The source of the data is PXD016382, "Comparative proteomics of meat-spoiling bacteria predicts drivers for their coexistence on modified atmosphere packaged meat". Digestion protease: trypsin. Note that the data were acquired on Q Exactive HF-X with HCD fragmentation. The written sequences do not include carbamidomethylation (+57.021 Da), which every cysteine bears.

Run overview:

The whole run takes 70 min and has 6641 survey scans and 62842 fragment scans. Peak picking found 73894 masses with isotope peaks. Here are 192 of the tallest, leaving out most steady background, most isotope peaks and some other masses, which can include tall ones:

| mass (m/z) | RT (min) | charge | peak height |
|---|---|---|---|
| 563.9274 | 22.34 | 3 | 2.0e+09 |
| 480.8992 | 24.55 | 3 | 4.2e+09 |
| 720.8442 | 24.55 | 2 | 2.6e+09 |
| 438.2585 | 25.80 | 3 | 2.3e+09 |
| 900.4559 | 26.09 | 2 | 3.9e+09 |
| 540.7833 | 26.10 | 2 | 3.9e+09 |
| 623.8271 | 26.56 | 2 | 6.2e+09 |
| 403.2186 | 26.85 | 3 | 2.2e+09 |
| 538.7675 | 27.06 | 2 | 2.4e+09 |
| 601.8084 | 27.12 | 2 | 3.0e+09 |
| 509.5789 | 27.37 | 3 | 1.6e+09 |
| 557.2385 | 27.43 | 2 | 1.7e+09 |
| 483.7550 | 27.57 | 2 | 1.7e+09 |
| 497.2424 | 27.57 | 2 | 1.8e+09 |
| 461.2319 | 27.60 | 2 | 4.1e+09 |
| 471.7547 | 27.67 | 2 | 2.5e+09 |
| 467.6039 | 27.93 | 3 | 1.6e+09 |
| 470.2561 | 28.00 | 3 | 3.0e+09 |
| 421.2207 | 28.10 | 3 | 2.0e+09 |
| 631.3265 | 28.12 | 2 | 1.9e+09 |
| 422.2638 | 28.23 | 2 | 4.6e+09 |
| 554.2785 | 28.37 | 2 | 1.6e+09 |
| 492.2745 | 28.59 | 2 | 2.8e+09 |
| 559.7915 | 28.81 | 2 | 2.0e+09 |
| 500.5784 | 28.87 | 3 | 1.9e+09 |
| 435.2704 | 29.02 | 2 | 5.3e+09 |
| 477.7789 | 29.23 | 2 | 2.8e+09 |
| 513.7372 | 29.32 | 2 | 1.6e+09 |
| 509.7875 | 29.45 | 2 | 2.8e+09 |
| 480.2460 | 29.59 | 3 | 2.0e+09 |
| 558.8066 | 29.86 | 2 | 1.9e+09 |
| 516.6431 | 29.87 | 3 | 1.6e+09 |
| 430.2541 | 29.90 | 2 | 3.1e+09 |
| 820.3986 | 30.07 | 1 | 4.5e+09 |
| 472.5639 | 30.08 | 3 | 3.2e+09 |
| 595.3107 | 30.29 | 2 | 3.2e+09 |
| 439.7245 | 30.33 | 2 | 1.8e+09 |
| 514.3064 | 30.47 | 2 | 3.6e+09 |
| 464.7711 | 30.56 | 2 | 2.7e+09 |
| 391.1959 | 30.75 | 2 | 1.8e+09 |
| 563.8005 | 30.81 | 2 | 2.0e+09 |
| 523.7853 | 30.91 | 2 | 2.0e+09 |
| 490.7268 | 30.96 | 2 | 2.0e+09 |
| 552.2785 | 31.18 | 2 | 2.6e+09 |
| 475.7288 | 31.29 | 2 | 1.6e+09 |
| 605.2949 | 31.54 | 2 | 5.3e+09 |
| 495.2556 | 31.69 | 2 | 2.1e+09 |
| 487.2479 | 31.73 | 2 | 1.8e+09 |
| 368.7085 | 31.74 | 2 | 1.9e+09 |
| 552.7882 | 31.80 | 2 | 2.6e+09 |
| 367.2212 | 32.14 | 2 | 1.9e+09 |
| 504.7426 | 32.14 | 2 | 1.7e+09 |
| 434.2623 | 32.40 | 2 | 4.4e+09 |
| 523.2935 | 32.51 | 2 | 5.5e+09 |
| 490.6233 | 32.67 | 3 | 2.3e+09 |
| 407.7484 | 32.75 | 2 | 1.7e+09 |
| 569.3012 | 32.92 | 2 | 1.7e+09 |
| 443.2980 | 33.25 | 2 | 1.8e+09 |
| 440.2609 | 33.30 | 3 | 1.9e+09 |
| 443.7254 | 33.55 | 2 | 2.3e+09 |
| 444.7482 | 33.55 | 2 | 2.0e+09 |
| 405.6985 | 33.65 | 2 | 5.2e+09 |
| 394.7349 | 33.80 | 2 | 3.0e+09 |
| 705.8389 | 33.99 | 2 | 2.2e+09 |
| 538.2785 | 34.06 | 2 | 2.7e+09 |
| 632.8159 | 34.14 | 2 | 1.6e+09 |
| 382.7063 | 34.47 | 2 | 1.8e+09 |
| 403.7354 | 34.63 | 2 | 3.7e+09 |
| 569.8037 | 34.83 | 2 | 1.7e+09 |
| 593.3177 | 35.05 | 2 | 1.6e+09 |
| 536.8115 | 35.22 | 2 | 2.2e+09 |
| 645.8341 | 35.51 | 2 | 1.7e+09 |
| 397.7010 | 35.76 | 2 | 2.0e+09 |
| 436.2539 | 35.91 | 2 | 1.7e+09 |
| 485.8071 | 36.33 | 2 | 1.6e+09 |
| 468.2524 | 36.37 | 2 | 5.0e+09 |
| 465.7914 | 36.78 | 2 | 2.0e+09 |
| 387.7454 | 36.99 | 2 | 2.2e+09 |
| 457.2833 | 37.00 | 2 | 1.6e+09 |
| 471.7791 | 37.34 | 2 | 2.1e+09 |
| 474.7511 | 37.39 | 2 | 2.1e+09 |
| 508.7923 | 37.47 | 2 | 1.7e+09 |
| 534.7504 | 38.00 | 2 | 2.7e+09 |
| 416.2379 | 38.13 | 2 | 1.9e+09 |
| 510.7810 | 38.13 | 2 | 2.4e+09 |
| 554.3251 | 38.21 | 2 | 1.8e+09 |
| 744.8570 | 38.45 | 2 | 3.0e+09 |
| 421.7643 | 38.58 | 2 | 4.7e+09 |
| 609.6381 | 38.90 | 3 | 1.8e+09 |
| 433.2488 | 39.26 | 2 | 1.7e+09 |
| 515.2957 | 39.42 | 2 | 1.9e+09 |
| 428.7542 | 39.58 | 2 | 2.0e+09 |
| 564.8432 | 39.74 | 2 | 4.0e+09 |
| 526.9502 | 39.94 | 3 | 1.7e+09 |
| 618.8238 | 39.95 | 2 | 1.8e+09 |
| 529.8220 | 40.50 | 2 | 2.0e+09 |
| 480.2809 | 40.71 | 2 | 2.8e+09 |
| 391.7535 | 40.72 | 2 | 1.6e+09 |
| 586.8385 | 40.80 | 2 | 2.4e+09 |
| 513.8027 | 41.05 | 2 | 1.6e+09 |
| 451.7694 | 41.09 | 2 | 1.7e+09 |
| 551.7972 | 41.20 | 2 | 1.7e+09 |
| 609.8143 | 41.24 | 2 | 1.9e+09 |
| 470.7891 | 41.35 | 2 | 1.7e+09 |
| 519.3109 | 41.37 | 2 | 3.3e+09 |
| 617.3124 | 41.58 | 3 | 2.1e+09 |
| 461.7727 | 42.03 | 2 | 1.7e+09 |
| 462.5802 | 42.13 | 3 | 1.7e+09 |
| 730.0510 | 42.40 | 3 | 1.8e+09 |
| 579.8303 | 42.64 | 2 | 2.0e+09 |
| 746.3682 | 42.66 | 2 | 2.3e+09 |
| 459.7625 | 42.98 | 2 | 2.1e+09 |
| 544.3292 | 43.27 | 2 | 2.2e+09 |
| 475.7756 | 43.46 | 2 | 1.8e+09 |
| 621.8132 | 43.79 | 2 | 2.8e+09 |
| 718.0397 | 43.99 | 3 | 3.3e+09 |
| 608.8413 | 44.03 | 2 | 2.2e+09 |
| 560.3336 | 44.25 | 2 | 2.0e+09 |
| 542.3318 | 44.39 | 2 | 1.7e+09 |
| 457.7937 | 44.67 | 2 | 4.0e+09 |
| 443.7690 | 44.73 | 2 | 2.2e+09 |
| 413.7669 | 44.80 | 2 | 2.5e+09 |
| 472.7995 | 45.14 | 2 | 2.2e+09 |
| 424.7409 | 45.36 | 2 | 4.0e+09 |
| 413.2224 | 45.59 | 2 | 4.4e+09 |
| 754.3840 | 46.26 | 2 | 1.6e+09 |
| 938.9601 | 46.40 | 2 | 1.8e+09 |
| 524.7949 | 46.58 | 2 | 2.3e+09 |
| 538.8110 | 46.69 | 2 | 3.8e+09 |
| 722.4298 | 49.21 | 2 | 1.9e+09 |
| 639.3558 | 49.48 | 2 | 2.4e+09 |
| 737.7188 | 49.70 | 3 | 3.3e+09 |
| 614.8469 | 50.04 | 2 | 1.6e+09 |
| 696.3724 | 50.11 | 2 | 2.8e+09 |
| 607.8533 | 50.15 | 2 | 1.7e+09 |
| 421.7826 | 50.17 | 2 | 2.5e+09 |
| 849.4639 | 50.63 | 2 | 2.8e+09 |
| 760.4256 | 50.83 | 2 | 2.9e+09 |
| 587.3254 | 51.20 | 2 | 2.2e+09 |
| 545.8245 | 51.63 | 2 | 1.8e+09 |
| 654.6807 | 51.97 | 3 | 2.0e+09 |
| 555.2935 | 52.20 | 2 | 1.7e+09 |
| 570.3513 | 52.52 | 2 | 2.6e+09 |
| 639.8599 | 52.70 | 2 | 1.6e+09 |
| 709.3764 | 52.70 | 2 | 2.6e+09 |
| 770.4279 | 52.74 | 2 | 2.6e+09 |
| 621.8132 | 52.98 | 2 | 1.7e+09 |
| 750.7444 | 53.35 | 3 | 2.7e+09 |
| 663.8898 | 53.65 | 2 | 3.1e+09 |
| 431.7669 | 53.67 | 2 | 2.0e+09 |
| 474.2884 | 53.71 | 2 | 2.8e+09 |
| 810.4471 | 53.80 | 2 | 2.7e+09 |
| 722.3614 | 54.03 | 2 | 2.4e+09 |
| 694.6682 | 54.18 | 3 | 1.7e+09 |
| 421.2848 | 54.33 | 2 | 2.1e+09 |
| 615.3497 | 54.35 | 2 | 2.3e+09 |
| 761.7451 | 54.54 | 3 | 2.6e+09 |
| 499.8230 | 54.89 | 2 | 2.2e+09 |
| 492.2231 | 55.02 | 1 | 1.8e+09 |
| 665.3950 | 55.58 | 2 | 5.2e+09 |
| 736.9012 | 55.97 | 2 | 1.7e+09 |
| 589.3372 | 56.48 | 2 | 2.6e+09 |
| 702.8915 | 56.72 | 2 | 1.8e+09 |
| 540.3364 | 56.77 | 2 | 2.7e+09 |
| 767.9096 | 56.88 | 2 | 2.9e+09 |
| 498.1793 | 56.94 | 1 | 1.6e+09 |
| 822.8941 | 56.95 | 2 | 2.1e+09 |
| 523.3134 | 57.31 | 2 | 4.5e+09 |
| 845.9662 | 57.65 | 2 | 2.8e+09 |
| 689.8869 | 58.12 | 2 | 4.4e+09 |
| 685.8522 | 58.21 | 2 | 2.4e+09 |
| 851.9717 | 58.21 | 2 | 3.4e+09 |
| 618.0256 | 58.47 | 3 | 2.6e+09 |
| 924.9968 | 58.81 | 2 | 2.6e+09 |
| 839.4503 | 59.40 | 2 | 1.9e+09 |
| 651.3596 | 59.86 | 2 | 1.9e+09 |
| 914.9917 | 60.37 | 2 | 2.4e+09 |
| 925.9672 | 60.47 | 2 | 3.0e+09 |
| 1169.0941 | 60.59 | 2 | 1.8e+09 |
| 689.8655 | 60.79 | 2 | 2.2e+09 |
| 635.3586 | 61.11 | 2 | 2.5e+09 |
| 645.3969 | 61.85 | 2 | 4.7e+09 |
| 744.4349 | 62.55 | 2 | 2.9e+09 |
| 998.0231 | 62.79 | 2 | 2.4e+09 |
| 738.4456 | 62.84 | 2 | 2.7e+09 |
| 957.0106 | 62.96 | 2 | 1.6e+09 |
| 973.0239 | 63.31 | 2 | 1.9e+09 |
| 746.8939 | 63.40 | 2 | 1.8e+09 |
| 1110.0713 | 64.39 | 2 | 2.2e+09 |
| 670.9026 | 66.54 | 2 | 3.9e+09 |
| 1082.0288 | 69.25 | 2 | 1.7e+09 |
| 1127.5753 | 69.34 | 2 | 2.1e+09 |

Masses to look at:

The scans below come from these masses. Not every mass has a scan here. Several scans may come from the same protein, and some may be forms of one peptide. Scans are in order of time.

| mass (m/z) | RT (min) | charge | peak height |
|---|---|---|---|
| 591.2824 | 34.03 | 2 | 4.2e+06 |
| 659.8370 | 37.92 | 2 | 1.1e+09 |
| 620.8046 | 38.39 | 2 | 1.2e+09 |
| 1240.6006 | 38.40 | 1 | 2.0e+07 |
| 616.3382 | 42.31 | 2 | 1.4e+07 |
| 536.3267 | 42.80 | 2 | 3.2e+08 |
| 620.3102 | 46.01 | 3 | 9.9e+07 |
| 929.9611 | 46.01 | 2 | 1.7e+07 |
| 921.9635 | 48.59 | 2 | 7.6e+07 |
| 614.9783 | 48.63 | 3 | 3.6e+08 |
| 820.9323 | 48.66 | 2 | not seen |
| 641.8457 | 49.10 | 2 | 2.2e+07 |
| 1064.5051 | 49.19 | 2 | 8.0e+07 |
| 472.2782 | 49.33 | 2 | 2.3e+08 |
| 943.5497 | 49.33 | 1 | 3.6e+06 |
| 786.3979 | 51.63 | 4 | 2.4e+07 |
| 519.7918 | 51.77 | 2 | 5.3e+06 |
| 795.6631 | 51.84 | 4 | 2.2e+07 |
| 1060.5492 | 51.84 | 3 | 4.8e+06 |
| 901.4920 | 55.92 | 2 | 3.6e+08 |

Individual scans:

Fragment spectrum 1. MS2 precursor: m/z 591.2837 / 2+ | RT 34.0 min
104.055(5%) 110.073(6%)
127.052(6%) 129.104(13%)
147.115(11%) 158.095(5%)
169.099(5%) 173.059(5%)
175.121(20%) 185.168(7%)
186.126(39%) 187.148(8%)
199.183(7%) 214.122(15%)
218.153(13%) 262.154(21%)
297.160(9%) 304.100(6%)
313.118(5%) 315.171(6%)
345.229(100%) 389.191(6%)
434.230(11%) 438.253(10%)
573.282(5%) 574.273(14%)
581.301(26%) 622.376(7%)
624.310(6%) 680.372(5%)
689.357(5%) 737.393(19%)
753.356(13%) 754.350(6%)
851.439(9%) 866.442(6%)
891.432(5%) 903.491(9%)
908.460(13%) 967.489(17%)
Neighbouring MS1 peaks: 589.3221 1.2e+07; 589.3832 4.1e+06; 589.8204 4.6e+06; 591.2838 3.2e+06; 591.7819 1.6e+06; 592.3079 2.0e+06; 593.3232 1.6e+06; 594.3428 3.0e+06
What each peak is: y(1)-H2O at 129.104 | y(1) at 147.115 | b(2) at 173.059 | y(2) at 218.153 | b(4)-H2O at 313.118 | y(4) at 434.230 | y(5) at 581.301 | y(6) at 680.372 | y(7) at 737.393 | y(8) at 851.439 | y(9)-NH3 at 891.432 | y(9) at 908.460
Shortlist:
- GDTGNGVFSEAK | 99%

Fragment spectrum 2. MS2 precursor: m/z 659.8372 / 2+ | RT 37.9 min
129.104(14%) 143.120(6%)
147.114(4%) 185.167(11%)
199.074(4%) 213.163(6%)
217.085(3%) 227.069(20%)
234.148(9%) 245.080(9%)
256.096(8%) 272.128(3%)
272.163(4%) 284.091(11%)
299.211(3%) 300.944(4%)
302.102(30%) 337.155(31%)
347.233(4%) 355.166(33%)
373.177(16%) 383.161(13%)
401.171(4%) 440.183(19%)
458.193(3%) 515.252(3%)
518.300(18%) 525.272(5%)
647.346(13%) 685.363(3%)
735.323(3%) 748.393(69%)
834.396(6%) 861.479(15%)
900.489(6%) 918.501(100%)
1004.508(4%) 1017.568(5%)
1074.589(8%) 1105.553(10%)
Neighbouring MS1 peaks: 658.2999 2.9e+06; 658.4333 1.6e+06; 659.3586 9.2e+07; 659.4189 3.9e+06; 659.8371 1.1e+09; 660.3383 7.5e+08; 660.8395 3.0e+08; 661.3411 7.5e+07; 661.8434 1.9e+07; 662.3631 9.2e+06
What each peak is: y(1)-H2O at 129.104 | y(1) at 147.114 | a(2) at 217.085 | b(2)-H2O at 227.069 | y(2) at 234.148 | b(2) at 245.080 | internal-DGV at 272.128 | internal-GIT at 272.163 | b(3)-H2O at 284.091 | b(3) at 302.102 | y(3) at 347.233 | a(4) at 373.177 | b(4)-H2O at 383.161 | b(4) at 401.171 | b(5)-H2O at 440.183 | b(5) at 458.193 | y(5) at 518.300 | y(6) at 647.346 | y(7) at 748.393 | y(8) at 861.479 | y(9)-H2O at 900.489 | y(9) at 918.501 | y(10) at 1017.568 | y(11) at 1074.589
Shortlist:
- EDGVGITEGNLSK | 99%

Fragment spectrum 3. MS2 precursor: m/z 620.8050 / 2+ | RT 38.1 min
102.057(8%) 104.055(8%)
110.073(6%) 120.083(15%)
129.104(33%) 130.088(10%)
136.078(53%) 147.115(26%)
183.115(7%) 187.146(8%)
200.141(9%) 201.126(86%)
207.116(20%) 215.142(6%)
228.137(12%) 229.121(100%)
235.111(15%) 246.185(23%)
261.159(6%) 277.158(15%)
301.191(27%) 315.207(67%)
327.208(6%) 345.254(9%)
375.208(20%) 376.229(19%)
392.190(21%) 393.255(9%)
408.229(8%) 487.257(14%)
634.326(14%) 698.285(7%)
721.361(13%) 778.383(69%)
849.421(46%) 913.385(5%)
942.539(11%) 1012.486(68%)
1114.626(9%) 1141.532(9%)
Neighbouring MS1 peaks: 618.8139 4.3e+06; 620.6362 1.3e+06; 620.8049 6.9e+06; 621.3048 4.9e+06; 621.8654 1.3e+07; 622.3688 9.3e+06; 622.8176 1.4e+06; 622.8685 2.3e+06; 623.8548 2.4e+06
What each peak is: E immonium at 102.057 | F immonium at 120.083 | y(1)-H2O at 129.104 | y(1)-NH3 at 130.088 | Y immonium at 136.078 | y(1) at 147.115 | y(2)-H2O at 200.141 | a(2) at 201.126 | internal-YA-CO at 207.116 | b(2) at 229.121 | internal-YA at 235.111 | y(3) at 315.207 | b(3) at 392.190 | y(5) at 487.257 | y(6) at 634.326 | y(7) at 721.361 | y(8) at 778.383 | y(9) at 849.421 | y(10) at 1012.486 | y(11) at 1141.532
Shortlist:
- VEYAGSFGDPAK | 99%

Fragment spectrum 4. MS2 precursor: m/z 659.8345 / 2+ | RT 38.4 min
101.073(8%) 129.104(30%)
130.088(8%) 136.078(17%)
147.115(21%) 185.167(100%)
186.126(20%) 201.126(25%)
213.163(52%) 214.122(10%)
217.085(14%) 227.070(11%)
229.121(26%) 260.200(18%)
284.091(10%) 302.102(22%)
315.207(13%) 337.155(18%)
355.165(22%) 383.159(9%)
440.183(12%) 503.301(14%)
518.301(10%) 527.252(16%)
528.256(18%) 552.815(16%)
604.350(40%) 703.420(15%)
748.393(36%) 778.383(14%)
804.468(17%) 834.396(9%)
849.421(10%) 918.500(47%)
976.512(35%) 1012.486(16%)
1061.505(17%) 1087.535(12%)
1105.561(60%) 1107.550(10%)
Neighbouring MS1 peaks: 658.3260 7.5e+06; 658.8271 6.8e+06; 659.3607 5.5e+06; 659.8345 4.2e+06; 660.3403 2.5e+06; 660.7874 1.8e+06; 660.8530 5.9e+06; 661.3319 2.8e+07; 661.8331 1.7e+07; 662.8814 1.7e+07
Same precursor as scan 2 and at about the same time. Shared peaks include that scan's b(3), y(1), y(5), y(7) and y(9).
What each peak is: y(1)-H2O at 129.104 | y(1)-NH3 at 130.088 | y(1) at 147.115 | internal-GVG at 214.122 | a(2) at 217.085 | b(2)-H2O at 227.070 | b(3)-H2O at 284.091 | b(3) at 302.102 | b(4)-H2O at 383.159 | b(5)-H2O at 440.183 | y(5) at 518.301 | y(7) at 748.393 | y(9) at 918.500
Shortlist:
- EDGVGITEGNLSK | 90%

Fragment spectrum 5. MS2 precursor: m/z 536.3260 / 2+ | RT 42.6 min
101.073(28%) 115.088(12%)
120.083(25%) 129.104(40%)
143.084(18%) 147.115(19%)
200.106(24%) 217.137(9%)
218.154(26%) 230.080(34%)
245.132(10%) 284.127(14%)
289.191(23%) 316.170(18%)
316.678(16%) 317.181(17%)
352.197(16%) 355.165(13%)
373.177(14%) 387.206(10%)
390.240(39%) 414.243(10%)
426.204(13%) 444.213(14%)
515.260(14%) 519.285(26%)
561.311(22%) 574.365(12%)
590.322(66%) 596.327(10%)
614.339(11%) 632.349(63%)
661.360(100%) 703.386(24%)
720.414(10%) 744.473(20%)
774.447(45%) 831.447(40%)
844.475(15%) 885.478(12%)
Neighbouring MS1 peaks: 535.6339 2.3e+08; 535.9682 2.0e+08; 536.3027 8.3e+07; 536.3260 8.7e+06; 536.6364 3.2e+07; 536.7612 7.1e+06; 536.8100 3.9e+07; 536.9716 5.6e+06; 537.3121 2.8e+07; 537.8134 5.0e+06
What each peak is: b(3) at 414.243 | y(7) at 844.475
Shortlist:
- KVWVIGVDR | 90%

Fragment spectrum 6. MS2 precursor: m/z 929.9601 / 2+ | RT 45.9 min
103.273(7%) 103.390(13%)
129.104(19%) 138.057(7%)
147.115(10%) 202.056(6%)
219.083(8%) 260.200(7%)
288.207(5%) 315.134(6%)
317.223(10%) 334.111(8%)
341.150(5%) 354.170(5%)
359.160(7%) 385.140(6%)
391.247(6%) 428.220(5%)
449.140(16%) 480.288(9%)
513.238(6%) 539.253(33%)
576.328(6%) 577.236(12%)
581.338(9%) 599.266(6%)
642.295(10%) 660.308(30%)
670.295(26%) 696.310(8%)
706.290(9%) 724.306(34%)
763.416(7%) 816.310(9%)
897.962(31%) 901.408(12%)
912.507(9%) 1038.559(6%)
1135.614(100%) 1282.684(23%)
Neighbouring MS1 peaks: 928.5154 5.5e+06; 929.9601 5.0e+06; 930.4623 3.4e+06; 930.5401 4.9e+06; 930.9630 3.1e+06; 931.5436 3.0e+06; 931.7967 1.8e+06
What each peak is: y(1)-H2O at 129.104 | y(1) at 147.115 | b(2) at 219.083 | y(2) at 260.200 | y(3) at 317.223 | b(3) at 334.111 | internal-PGGE at 341.150 | internal-DDK at 359.160 | b(4)-CH4SO at 385.140 | b(4) at 449.140 | y(4) at 480.288 | b(5)-CH4SO at 513.238 | b(5) at 577.236 | y(5) at 581.338 | b(6)-CH4SO at 660.308 | a(6) at 696.310 | b(6)-H2O at 706.290 | b(6) at 724.306 | y(14)++ at 763.416 | prec-CH4SO++ at 897.962 | y(10) at 1038.559 | y(11) at 1135.614 | y(12) at 1282.684
Shortlist:
- AM[Oxidation]DDKFPGGETLTYGLK | 99%

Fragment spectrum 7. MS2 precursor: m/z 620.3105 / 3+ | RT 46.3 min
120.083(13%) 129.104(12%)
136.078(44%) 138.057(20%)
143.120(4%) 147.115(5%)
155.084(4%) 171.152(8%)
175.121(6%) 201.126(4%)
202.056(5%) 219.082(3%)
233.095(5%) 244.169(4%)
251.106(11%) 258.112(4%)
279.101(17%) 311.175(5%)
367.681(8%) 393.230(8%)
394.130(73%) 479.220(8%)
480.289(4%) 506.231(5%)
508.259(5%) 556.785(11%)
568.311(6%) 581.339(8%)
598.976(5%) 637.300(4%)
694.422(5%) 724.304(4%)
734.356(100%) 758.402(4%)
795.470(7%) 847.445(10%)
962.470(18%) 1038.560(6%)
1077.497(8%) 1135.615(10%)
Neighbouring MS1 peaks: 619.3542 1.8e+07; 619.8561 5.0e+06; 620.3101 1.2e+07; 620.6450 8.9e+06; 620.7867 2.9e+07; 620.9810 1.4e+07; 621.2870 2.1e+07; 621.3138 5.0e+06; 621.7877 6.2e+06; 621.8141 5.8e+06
Same neutral mass as scan 6, in a different charge state and at about the same time. The peaks in common include scan 6's b(2), b(6), y(1), y(4), y(5), y(10) and y(11).
What each peak is: F immonium at 120.083 | y(1)-H2O at 129.104 | Y immonium at 136.078 | y(1) at 147.115 | b(2)-CH4SO at 155.084 | b(2) at 219.082 | y(4) at 480.289 | internal-DDKF at 506.231 | y(11)++ at 568.311 | y(5) at 581.339 | prec-CH4SO+++ at 598.976 | y(6) at 694.422 | b(6) at 724.304 | y(7) at 795.470 | y(10) at 1038.560 | y(11) at 1135.615
Shortlist:
- AM[Oxidation]DDKFPGGETLTYGLK | 99%
Likely co-fragmented peptide: YDDLPEDAFR/2 at m/z 620.79, with y(1) at 175.121 | b(2) at 279.101 | y(3) at 393.230 | b(3) at 394.130 | y(4) at 508.259 | y(5) at 637.300 | y(6) at 734.356 | y(7) at 847.445 | y(8) at 962.470 | y(9) at 1077.497

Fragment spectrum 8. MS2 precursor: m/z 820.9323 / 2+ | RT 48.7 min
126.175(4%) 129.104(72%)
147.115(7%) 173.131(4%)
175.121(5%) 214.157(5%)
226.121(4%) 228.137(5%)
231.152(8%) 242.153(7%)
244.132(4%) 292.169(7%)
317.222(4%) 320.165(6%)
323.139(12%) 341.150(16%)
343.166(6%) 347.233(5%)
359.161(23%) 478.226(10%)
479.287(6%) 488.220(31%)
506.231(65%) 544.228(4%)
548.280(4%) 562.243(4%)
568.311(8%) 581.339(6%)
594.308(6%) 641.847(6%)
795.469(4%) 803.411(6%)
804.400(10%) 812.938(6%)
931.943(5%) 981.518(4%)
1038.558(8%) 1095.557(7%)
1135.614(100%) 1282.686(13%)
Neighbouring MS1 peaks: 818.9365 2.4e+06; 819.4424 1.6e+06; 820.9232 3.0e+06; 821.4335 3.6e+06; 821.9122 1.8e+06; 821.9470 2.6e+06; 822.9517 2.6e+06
Compared with scan 6, the neutral mass is about 218.06 Da lighter. Shared peaks include scan 6's y(1), y(3), y(5), y(10), y(11) and y(12).
What each peak is: y(1)-H2O at 129.104 | y(1) at 147.115 | internal-DK at 244.132 | y(3) at 317.222 | b(3)-H2O at 341.150 | b(3) at 359.161 | b(4)-H2O at 488.220 | b(4) at 506.231 | y(11)++ at 568.311 | y(5) at 581.339 | y(12)++ at 641.847 | y(7) at 795.469 | y(10) at 1038.558 | y(11) at 1135.614 | y(12) at 1282.686
Shortlist:
- DDKFPGGETLTYGLK | 90%

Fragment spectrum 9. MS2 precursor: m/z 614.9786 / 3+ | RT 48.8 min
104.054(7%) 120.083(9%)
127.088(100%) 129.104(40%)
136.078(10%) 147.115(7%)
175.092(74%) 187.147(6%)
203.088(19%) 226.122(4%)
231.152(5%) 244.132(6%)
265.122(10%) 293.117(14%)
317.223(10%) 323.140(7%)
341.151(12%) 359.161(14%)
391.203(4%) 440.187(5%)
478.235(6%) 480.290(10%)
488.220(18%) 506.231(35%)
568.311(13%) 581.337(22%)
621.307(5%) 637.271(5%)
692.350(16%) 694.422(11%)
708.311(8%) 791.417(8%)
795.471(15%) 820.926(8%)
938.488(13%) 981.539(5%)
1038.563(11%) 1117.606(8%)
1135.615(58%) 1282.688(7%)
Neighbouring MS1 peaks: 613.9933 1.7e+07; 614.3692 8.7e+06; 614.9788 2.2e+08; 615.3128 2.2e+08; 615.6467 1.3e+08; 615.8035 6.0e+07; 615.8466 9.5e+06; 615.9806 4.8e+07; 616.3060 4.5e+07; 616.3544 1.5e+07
Compared with scan 6, this peptide measures about 15.99 Da lighter. The peaks in common include that scan's y(1), y(3), y(4), y(5), y(10), y(11) and y(12). Shifted by that mass: scan 6's b(2) to 203.088, b(6) to 708.311.
What each peak is: M immonium at 104.054 | F immonium at 120.083 | y(1)-H2O at 129.104 | Y immonium at 136.078 | y(1) at 147.115 | a(2) at 175.092 | b(2) at 203.088 | internal-DK at 244.132 | internal-TY at 265.122 | y(3) at 317.223 | internal-PGGE at 341.151 | internal-DDK at 359.161 | internal-DKF at 391.203 | y(4) at 480.290 | internal-DDKF at 506.231 | y(11)++ at 568.311 | y(5) at 581.337 | y(6) at 694.422 | b(6) at 708.311 | y(7) at 795.471 | y(15)++ at 820.926 | y(9) at 981.539 | y(10) at 1038.563 | y(11)-H2O at 1117.606 | y(11) at 1135.615 | y(12) at 1282.688
Shortlist:
- AMDDKFPGGETLTYGLK | 99%

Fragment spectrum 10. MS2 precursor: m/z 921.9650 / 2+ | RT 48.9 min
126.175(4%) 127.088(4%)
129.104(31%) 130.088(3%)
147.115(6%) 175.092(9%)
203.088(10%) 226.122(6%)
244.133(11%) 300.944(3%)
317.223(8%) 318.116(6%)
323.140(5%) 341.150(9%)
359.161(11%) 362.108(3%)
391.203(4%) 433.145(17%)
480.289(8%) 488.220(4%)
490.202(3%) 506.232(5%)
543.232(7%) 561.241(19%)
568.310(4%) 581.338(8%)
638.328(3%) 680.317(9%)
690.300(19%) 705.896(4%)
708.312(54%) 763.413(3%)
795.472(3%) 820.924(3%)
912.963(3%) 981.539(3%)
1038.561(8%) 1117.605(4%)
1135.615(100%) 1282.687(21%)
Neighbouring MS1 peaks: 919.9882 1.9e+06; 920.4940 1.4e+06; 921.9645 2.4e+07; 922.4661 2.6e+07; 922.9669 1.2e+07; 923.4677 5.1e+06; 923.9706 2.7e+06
Same neutral mass as scan 9, in a different charge state and at about the same time. Recurring here: that scan's y(5), y(7), y(9), y(10), y(11), y(11)++, y(12) and y(15)++.
What each peak is: y(1)-H2O at 129.104 | y(1)-NH3 at 130.088 | y(1) at 147.115 | a(2) at 175.092 | b(2) at 203.088 | internal-DK at 244.133 | y(3) at 317.223 | b(3) at 318.116 | internal-PGGE at 341.150 | internal-DDK at 359.161 | internal-MDD at 362.108 | internal-DKF at 391.203 | b(4) at 433.145 | y(4) at 480.289 | internal-MDDK at 490.202 | internal-DDKF at 506.232 | b(5)-H2O at 543.232 | b(5) at 561.241 | y(11)++ at 568.310 | y(5) at 581.338 | a(6) at 680.317 | b(6)-H2O at 690.300 | y(13)++ at 705.896 | b(6) at 708.312 | y(14)++ at 763.413 | y(7) at 795.472 | y(15)++ at 820.924 | prec-H2O++ at 912.963 | y(9) at 981.539 | y(10) at 1038.561 | y(11)-H2O at 1117.605 | y(11) at 1135.615 | y(12) at 1282.687
Shortlist:
- AMDDKFPGGETLTYGLK | 99%

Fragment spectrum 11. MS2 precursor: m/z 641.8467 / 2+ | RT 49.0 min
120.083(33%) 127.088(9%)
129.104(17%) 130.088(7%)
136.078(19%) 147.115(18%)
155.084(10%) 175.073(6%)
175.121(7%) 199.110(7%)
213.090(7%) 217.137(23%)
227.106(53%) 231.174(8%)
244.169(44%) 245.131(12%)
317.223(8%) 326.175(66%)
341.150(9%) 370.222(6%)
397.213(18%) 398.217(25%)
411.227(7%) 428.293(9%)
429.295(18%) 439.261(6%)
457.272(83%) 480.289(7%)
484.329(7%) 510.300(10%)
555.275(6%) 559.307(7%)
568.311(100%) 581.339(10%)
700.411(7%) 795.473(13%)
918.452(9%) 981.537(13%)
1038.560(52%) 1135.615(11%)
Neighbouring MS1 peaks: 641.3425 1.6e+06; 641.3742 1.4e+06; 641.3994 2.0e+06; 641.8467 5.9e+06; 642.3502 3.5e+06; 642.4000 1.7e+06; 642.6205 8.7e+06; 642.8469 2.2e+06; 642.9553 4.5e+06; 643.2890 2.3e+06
Against scan 8, this peptide measures about 358.17 Da lighter. The peaks in common include that scan's y(1), y(3), y(5), y(7), y(10), y(11) and y(11)++.
What each peak is: F immonium at 120.083 | internal-PG-CO at 127.088 | y(1)-H2O at 129.104 | y(1)-NH3 at 130.088 | Y immonium at 136.078 | y(1) at 147.115 | internal-PG at 155.084 | a(2) at 217.137 | b(2) at 245.131 | y(3) at 317.223 | internal-PGGE at 341.150 | y(4) at 480.289 | y(11)-H2O++ at 559.307 | y(11)++ at 568.311 | y(5) at 581.339 | y(7) at 795.473 | y(9) at 981.537 | y(10) at 1038.560 | y(11) at 1135.615
Shortlist:
- FPGGETLTYGLK | 99%

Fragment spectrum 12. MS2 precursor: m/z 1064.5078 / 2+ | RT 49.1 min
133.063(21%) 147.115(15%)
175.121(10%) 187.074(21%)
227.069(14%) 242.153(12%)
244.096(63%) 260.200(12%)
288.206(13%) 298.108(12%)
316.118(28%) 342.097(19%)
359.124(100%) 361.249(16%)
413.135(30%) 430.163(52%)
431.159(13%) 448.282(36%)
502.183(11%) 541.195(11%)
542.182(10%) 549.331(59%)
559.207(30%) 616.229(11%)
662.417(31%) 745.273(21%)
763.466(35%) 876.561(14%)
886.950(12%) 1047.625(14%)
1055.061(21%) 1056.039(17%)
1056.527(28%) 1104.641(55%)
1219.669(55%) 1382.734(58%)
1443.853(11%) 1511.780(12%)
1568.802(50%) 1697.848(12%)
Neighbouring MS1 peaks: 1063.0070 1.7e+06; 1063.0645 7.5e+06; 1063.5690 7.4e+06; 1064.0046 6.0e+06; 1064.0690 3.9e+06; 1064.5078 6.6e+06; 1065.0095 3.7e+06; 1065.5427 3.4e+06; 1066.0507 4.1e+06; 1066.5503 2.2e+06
What each peak is: y(1) at 147.115 | internal-DA at 187.074 | b(2)-NH3 at 227.069 | b(2) at 244.096 | y(2) at 260.200 | internal-DAE-H2O at 298.108 | internal-DAE at 316.118 | b(3)-NH3 at 342.097 | b(3) at 359.124 | y(3) at 361.249 | b(4)-NH3 at 413.135 | b(4) at 430.163 | y(4) at 448.282 | b(5)-H2O at 541.195 | b(5)-NH3 at 542.182 | y(5) at 549.331 | b(5) at 559.207 | b(6) at 616.229 | y(6) at 662.417 | b(7) at 745.273 | y(7) at 763.466 | y(10) at 1047.625 | y(11) at 1104.641 | y(12) at 1219.669 | y(13) at 1382.734 | y(14) at 1511.780 | y(15) at 1568.802 | y(16) at 1697.848
Shortlist:
- DQDAEGEYDGGNLTLTSTLK as its M+1 isotope | 99%

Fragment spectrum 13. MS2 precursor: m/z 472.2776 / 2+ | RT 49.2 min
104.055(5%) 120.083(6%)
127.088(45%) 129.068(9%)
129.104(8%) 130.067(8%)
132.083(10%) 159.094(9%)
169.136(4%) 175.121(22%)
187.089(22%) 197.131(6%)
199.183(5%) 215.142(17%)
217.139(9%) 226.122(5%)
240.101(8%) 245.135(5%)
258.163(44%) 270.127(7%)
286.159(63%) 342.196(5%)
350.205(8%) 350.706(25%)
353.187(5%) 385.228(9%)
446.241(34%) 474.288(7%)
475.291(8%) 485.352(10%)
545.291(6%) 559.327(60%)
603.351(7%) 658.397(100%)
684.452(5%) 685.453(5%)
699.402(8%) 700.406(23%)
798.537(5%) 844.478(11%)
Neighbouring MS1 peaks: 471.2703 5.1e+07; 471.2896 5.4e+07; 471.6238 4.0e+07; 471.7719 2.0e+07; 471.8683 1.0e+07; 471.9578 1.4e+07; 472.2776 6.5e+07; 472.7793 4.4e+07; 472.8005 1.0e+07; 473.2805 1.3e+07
What each peak is: W immonium at 159.094 | y(1) at 175.121 | a(2) at 258.163 | b(2) at 286.159 | b(3) at 385.228 | y(4) at 446.241 | y(5) at 559.327 | y(6) at 658.397 | y(7) at 844.478
Shortlist:
- VWVIGVDR | 99%

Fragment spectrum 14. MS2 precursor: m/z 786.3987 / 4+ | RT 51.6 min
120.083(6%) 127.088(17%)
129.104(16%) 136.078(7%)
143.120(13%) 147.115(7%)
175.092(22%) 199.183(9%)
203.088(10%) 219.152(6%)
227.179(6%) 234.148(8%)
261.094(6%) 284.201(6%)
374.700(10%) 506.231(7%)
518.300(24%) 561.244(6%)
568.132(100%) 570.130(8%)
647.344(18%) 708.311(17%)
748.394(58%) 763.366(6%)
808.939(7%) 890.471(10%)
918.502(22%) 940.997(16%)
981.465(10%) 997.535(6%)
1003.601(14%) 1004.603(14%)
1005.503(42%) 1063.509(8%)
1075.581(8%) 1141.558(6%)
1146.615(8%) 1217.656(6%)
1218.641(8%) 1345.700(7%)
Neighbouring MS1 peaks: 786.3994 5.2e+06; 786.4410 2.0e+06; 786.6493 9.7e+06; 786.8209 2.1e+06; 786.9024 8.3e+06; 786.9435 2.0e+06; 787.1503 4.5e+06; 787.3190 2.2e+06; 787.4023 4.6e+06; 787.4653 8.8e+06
Relative to scan 10, the neutral mass is about 1299.65 Da heavier. Recurring here: that scan's b(2), b(5), b(6) and y(1).
What each peak is: F immonium at 120.083 | y(1)-H2O at 129.104 | Y immonium at 136.078 | y(1) at 147.115 | a(2) at 175.092 | b(2) at 203.088 | y(2) at 234.148 | y(7)++ at 374.700 | internal-DDKF at 506.231 | y(5) at 518.300 | b(5) at 561.244 | y(6) at 647.344 | b(6) at 708.311 | y(7) at 748.394 | y(16)++ at 808.939 | y(17)++ at 890.471 | y(9) at 918.502 | y(18)++ at 940.997 | y(19)++ at 997.535 | b(20)++ at 1063.509 | b(22)++ at 1141.558
Shortlist:
- AMDDKFPGGETLTYGLKEDGVGITEGNLSK | 99%

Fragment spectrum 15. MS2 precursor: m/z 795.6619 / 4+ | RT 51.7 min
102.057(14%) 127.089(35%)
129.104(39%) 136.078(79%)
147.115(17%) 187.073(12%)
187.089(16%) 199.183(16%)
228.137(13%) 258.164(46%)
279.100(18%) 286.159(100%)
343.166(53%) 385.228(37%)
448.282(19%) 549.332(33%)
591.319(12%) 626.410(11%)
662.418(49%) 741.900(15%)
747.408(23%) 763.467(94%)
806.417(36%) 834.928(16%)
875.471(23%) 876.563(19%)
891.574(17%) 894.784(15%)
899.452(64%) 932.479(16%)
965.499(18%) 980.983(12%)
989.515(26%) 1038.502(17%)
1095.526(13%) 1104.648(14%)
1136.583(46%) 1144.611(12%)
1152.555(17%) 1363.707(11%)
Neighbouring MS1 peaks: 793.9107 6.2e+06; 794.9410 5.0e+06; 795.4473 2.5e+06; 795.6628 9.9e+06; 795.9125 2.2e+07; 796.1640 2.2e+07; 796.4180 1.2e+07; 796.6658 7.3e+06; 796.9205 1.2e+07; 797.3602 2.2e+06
What each peak is: E immonium at 102.057 | y(1)-H2O at 129.104 | Y immonium at 136.078 | y(1) at 147.115 | internal-DA at 187.073 | internal-VW-CO at 258.164 | internal-YD at 279.100 | internal-VW at 286.159 | internal-VWV at 385.228 | y(4) at 448.282 | y(5) at 549.332 | b(5) at 626.410 | y(6) at 662.418 | b(13)++ at 741.900 | y(7) at 763.467 | b(14)++ at 806.417 | b(15)++ at 834.928 | b(16)++ at 899.452 | b(17)++ at 980.983 | b(18)++ at 1038.502 | b(20)++ at 1095.526 | y(11) at 1104.648 | b(21)++ at 1152.555
Shortlist:
- KVWVIGVDRDQDAEGEYDGGNLTLTSTLK | 90%
Likely co-fragmented peptide: INDIFNGAGVTDSIR/2 at m/z 796.42, with b(2) at 228.137 | b(3) at 343.166 | y(5) at 591.319 | y(7) at 747.408 | y(9) at 875.471 | y(10) at 989.515 | y(11) at 1136.583

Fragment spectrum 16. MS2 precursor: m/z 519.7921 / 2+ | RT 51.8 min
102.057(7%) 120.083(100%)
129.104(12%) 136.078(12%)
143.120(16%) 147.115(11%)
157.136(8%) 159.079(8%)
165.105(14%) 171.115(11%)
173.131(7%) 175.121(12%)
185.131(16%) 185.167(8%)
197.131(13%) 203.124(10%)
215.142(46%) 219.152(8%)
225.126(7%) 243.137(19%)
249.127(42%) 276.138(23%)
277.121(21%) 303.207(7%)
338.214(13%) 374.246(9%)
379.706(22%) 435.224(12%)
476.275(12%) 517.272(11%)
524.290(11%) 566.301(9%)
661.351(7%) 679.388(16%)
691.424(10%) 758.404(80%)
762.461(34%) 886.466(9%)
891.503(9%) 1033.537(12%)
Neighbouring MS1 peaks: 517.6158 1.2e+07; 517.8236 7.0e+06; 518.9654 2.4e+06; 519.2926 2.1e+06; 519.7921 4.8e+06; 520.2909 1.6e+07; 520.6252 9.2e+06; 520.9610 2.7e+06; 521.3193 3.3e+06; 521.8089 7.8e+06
What each peak is: E immonium at 102.057 | F immonium at 120.083 | y(1)-H2O at 129.104 | y(1) at 147.115 | a(2) at 249.127 | internal-AGF at 276.138 | b(2) at 277.121 | y(3) at 303.207 | y(4) at 374.246 | y(7) at 691.424 | y(8) at 762.461 | y(9) at 891.503
Shortlist:
- FEAGFIAGVK | 99%
Likely co-fragmented peptide: EIIAVFQPHTFTR/3 at m/z 520.29, with y(1) at 175.121 | b(2) at 243.137 | y(4) at 524.290 | y(5) at 661.351 | y(6) at 758.404 | y(7) at 886.466 | y(8) at 1033.537

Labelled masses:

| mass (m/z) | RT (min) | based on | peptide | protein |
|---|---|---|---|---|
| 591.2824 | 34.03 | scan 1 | GDTGNGVFSEAK | BMP family protein (A0AAW9JUP6) |
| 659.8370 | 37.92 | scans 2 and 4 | EDGVGITEGNLSK | BMP family protein (A0AAW9JUP6) |
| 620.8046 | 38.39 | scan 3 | VEYAGSFGDPAK | BMP family protein (A0AAW9JUP6) |
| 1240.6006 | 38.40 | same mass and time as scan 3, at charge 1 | VEYAGSFGDPAK | BMP family protein (A0AAW9JUP6) |
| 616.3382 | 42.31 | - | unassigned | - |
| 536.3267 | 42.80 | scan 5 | KVWVIGVDR | BMP family protein (A0AAW9JUP6) |
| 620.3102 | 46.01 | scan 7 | AM[Oxidation]DDKFPGGETLTYGLK | BMP family protein (A0AAW9JUP6) |
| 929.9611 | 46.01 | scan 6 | AM[Oxidation]DDKFPGGETLTYGLK | BMP family protein (A0AAW9JUP6) |
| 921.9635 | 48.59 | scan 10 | AMDDKFPGGETLTYGLK | BMP family protein (A0AAW9JUP6) |
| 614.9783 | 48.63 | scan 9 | AMDDKFPGGETLTYGLK | BMP family protein (A0AAW9JUP6) |
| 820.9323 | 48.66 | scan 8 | DDKFPGGETLTYGLK | BMP family protein (A0AAW9JUP6) |
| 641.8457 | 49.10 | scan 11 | FPGGETLTYGLK | BMP family protein (A0AAW9JUP6) |
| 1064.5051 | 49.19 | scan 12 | DQDAEGEYDGGNLTLTSTLK as its M+1 isotope | BMP family protein (A0AAW9JUP6) |
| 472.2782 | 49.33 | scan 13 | VWVIGVDR | BMP family protein (A0AAW9JUP6) |
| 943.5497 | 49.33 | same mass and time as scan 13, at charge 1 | VWVIGVDR | BMP family protein (A0AAW9JUP6) |
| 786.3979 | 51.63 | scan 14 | AMDDKFPGGETLTYGLKEDGVGITEGNLSK | BMP family protein (A0AAW9JUP6) |
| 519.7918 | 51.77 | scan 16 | FEAGFIAGVK | BMP family protein (A0AAW9JUP6) |
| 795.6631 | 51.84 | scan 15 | KVWVIGVDRDQDAEGEYDGGNLTLTSTLK | BMP family protein (A0AAW9JUP6) |
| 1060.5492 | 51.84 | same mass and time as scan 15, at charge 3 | KVWVIGVDRDQDAEGEYDGGNLTLTSTLK | BMP family protein (A0AAW9JUP6) |
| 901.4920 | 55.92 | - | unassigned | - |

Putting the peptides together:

- Scans 1, 2, 3, 4, 5, 6, 7, 8, 9, 10, 11, 12, 13, 14, 15 and 16: 12 peptides of BMP family protein (RAK27_06530, A0AAW9JUP6). These scans cover residues 184-193, 203-214, 235-246, 256-284 and 297-326 of its 350 residues.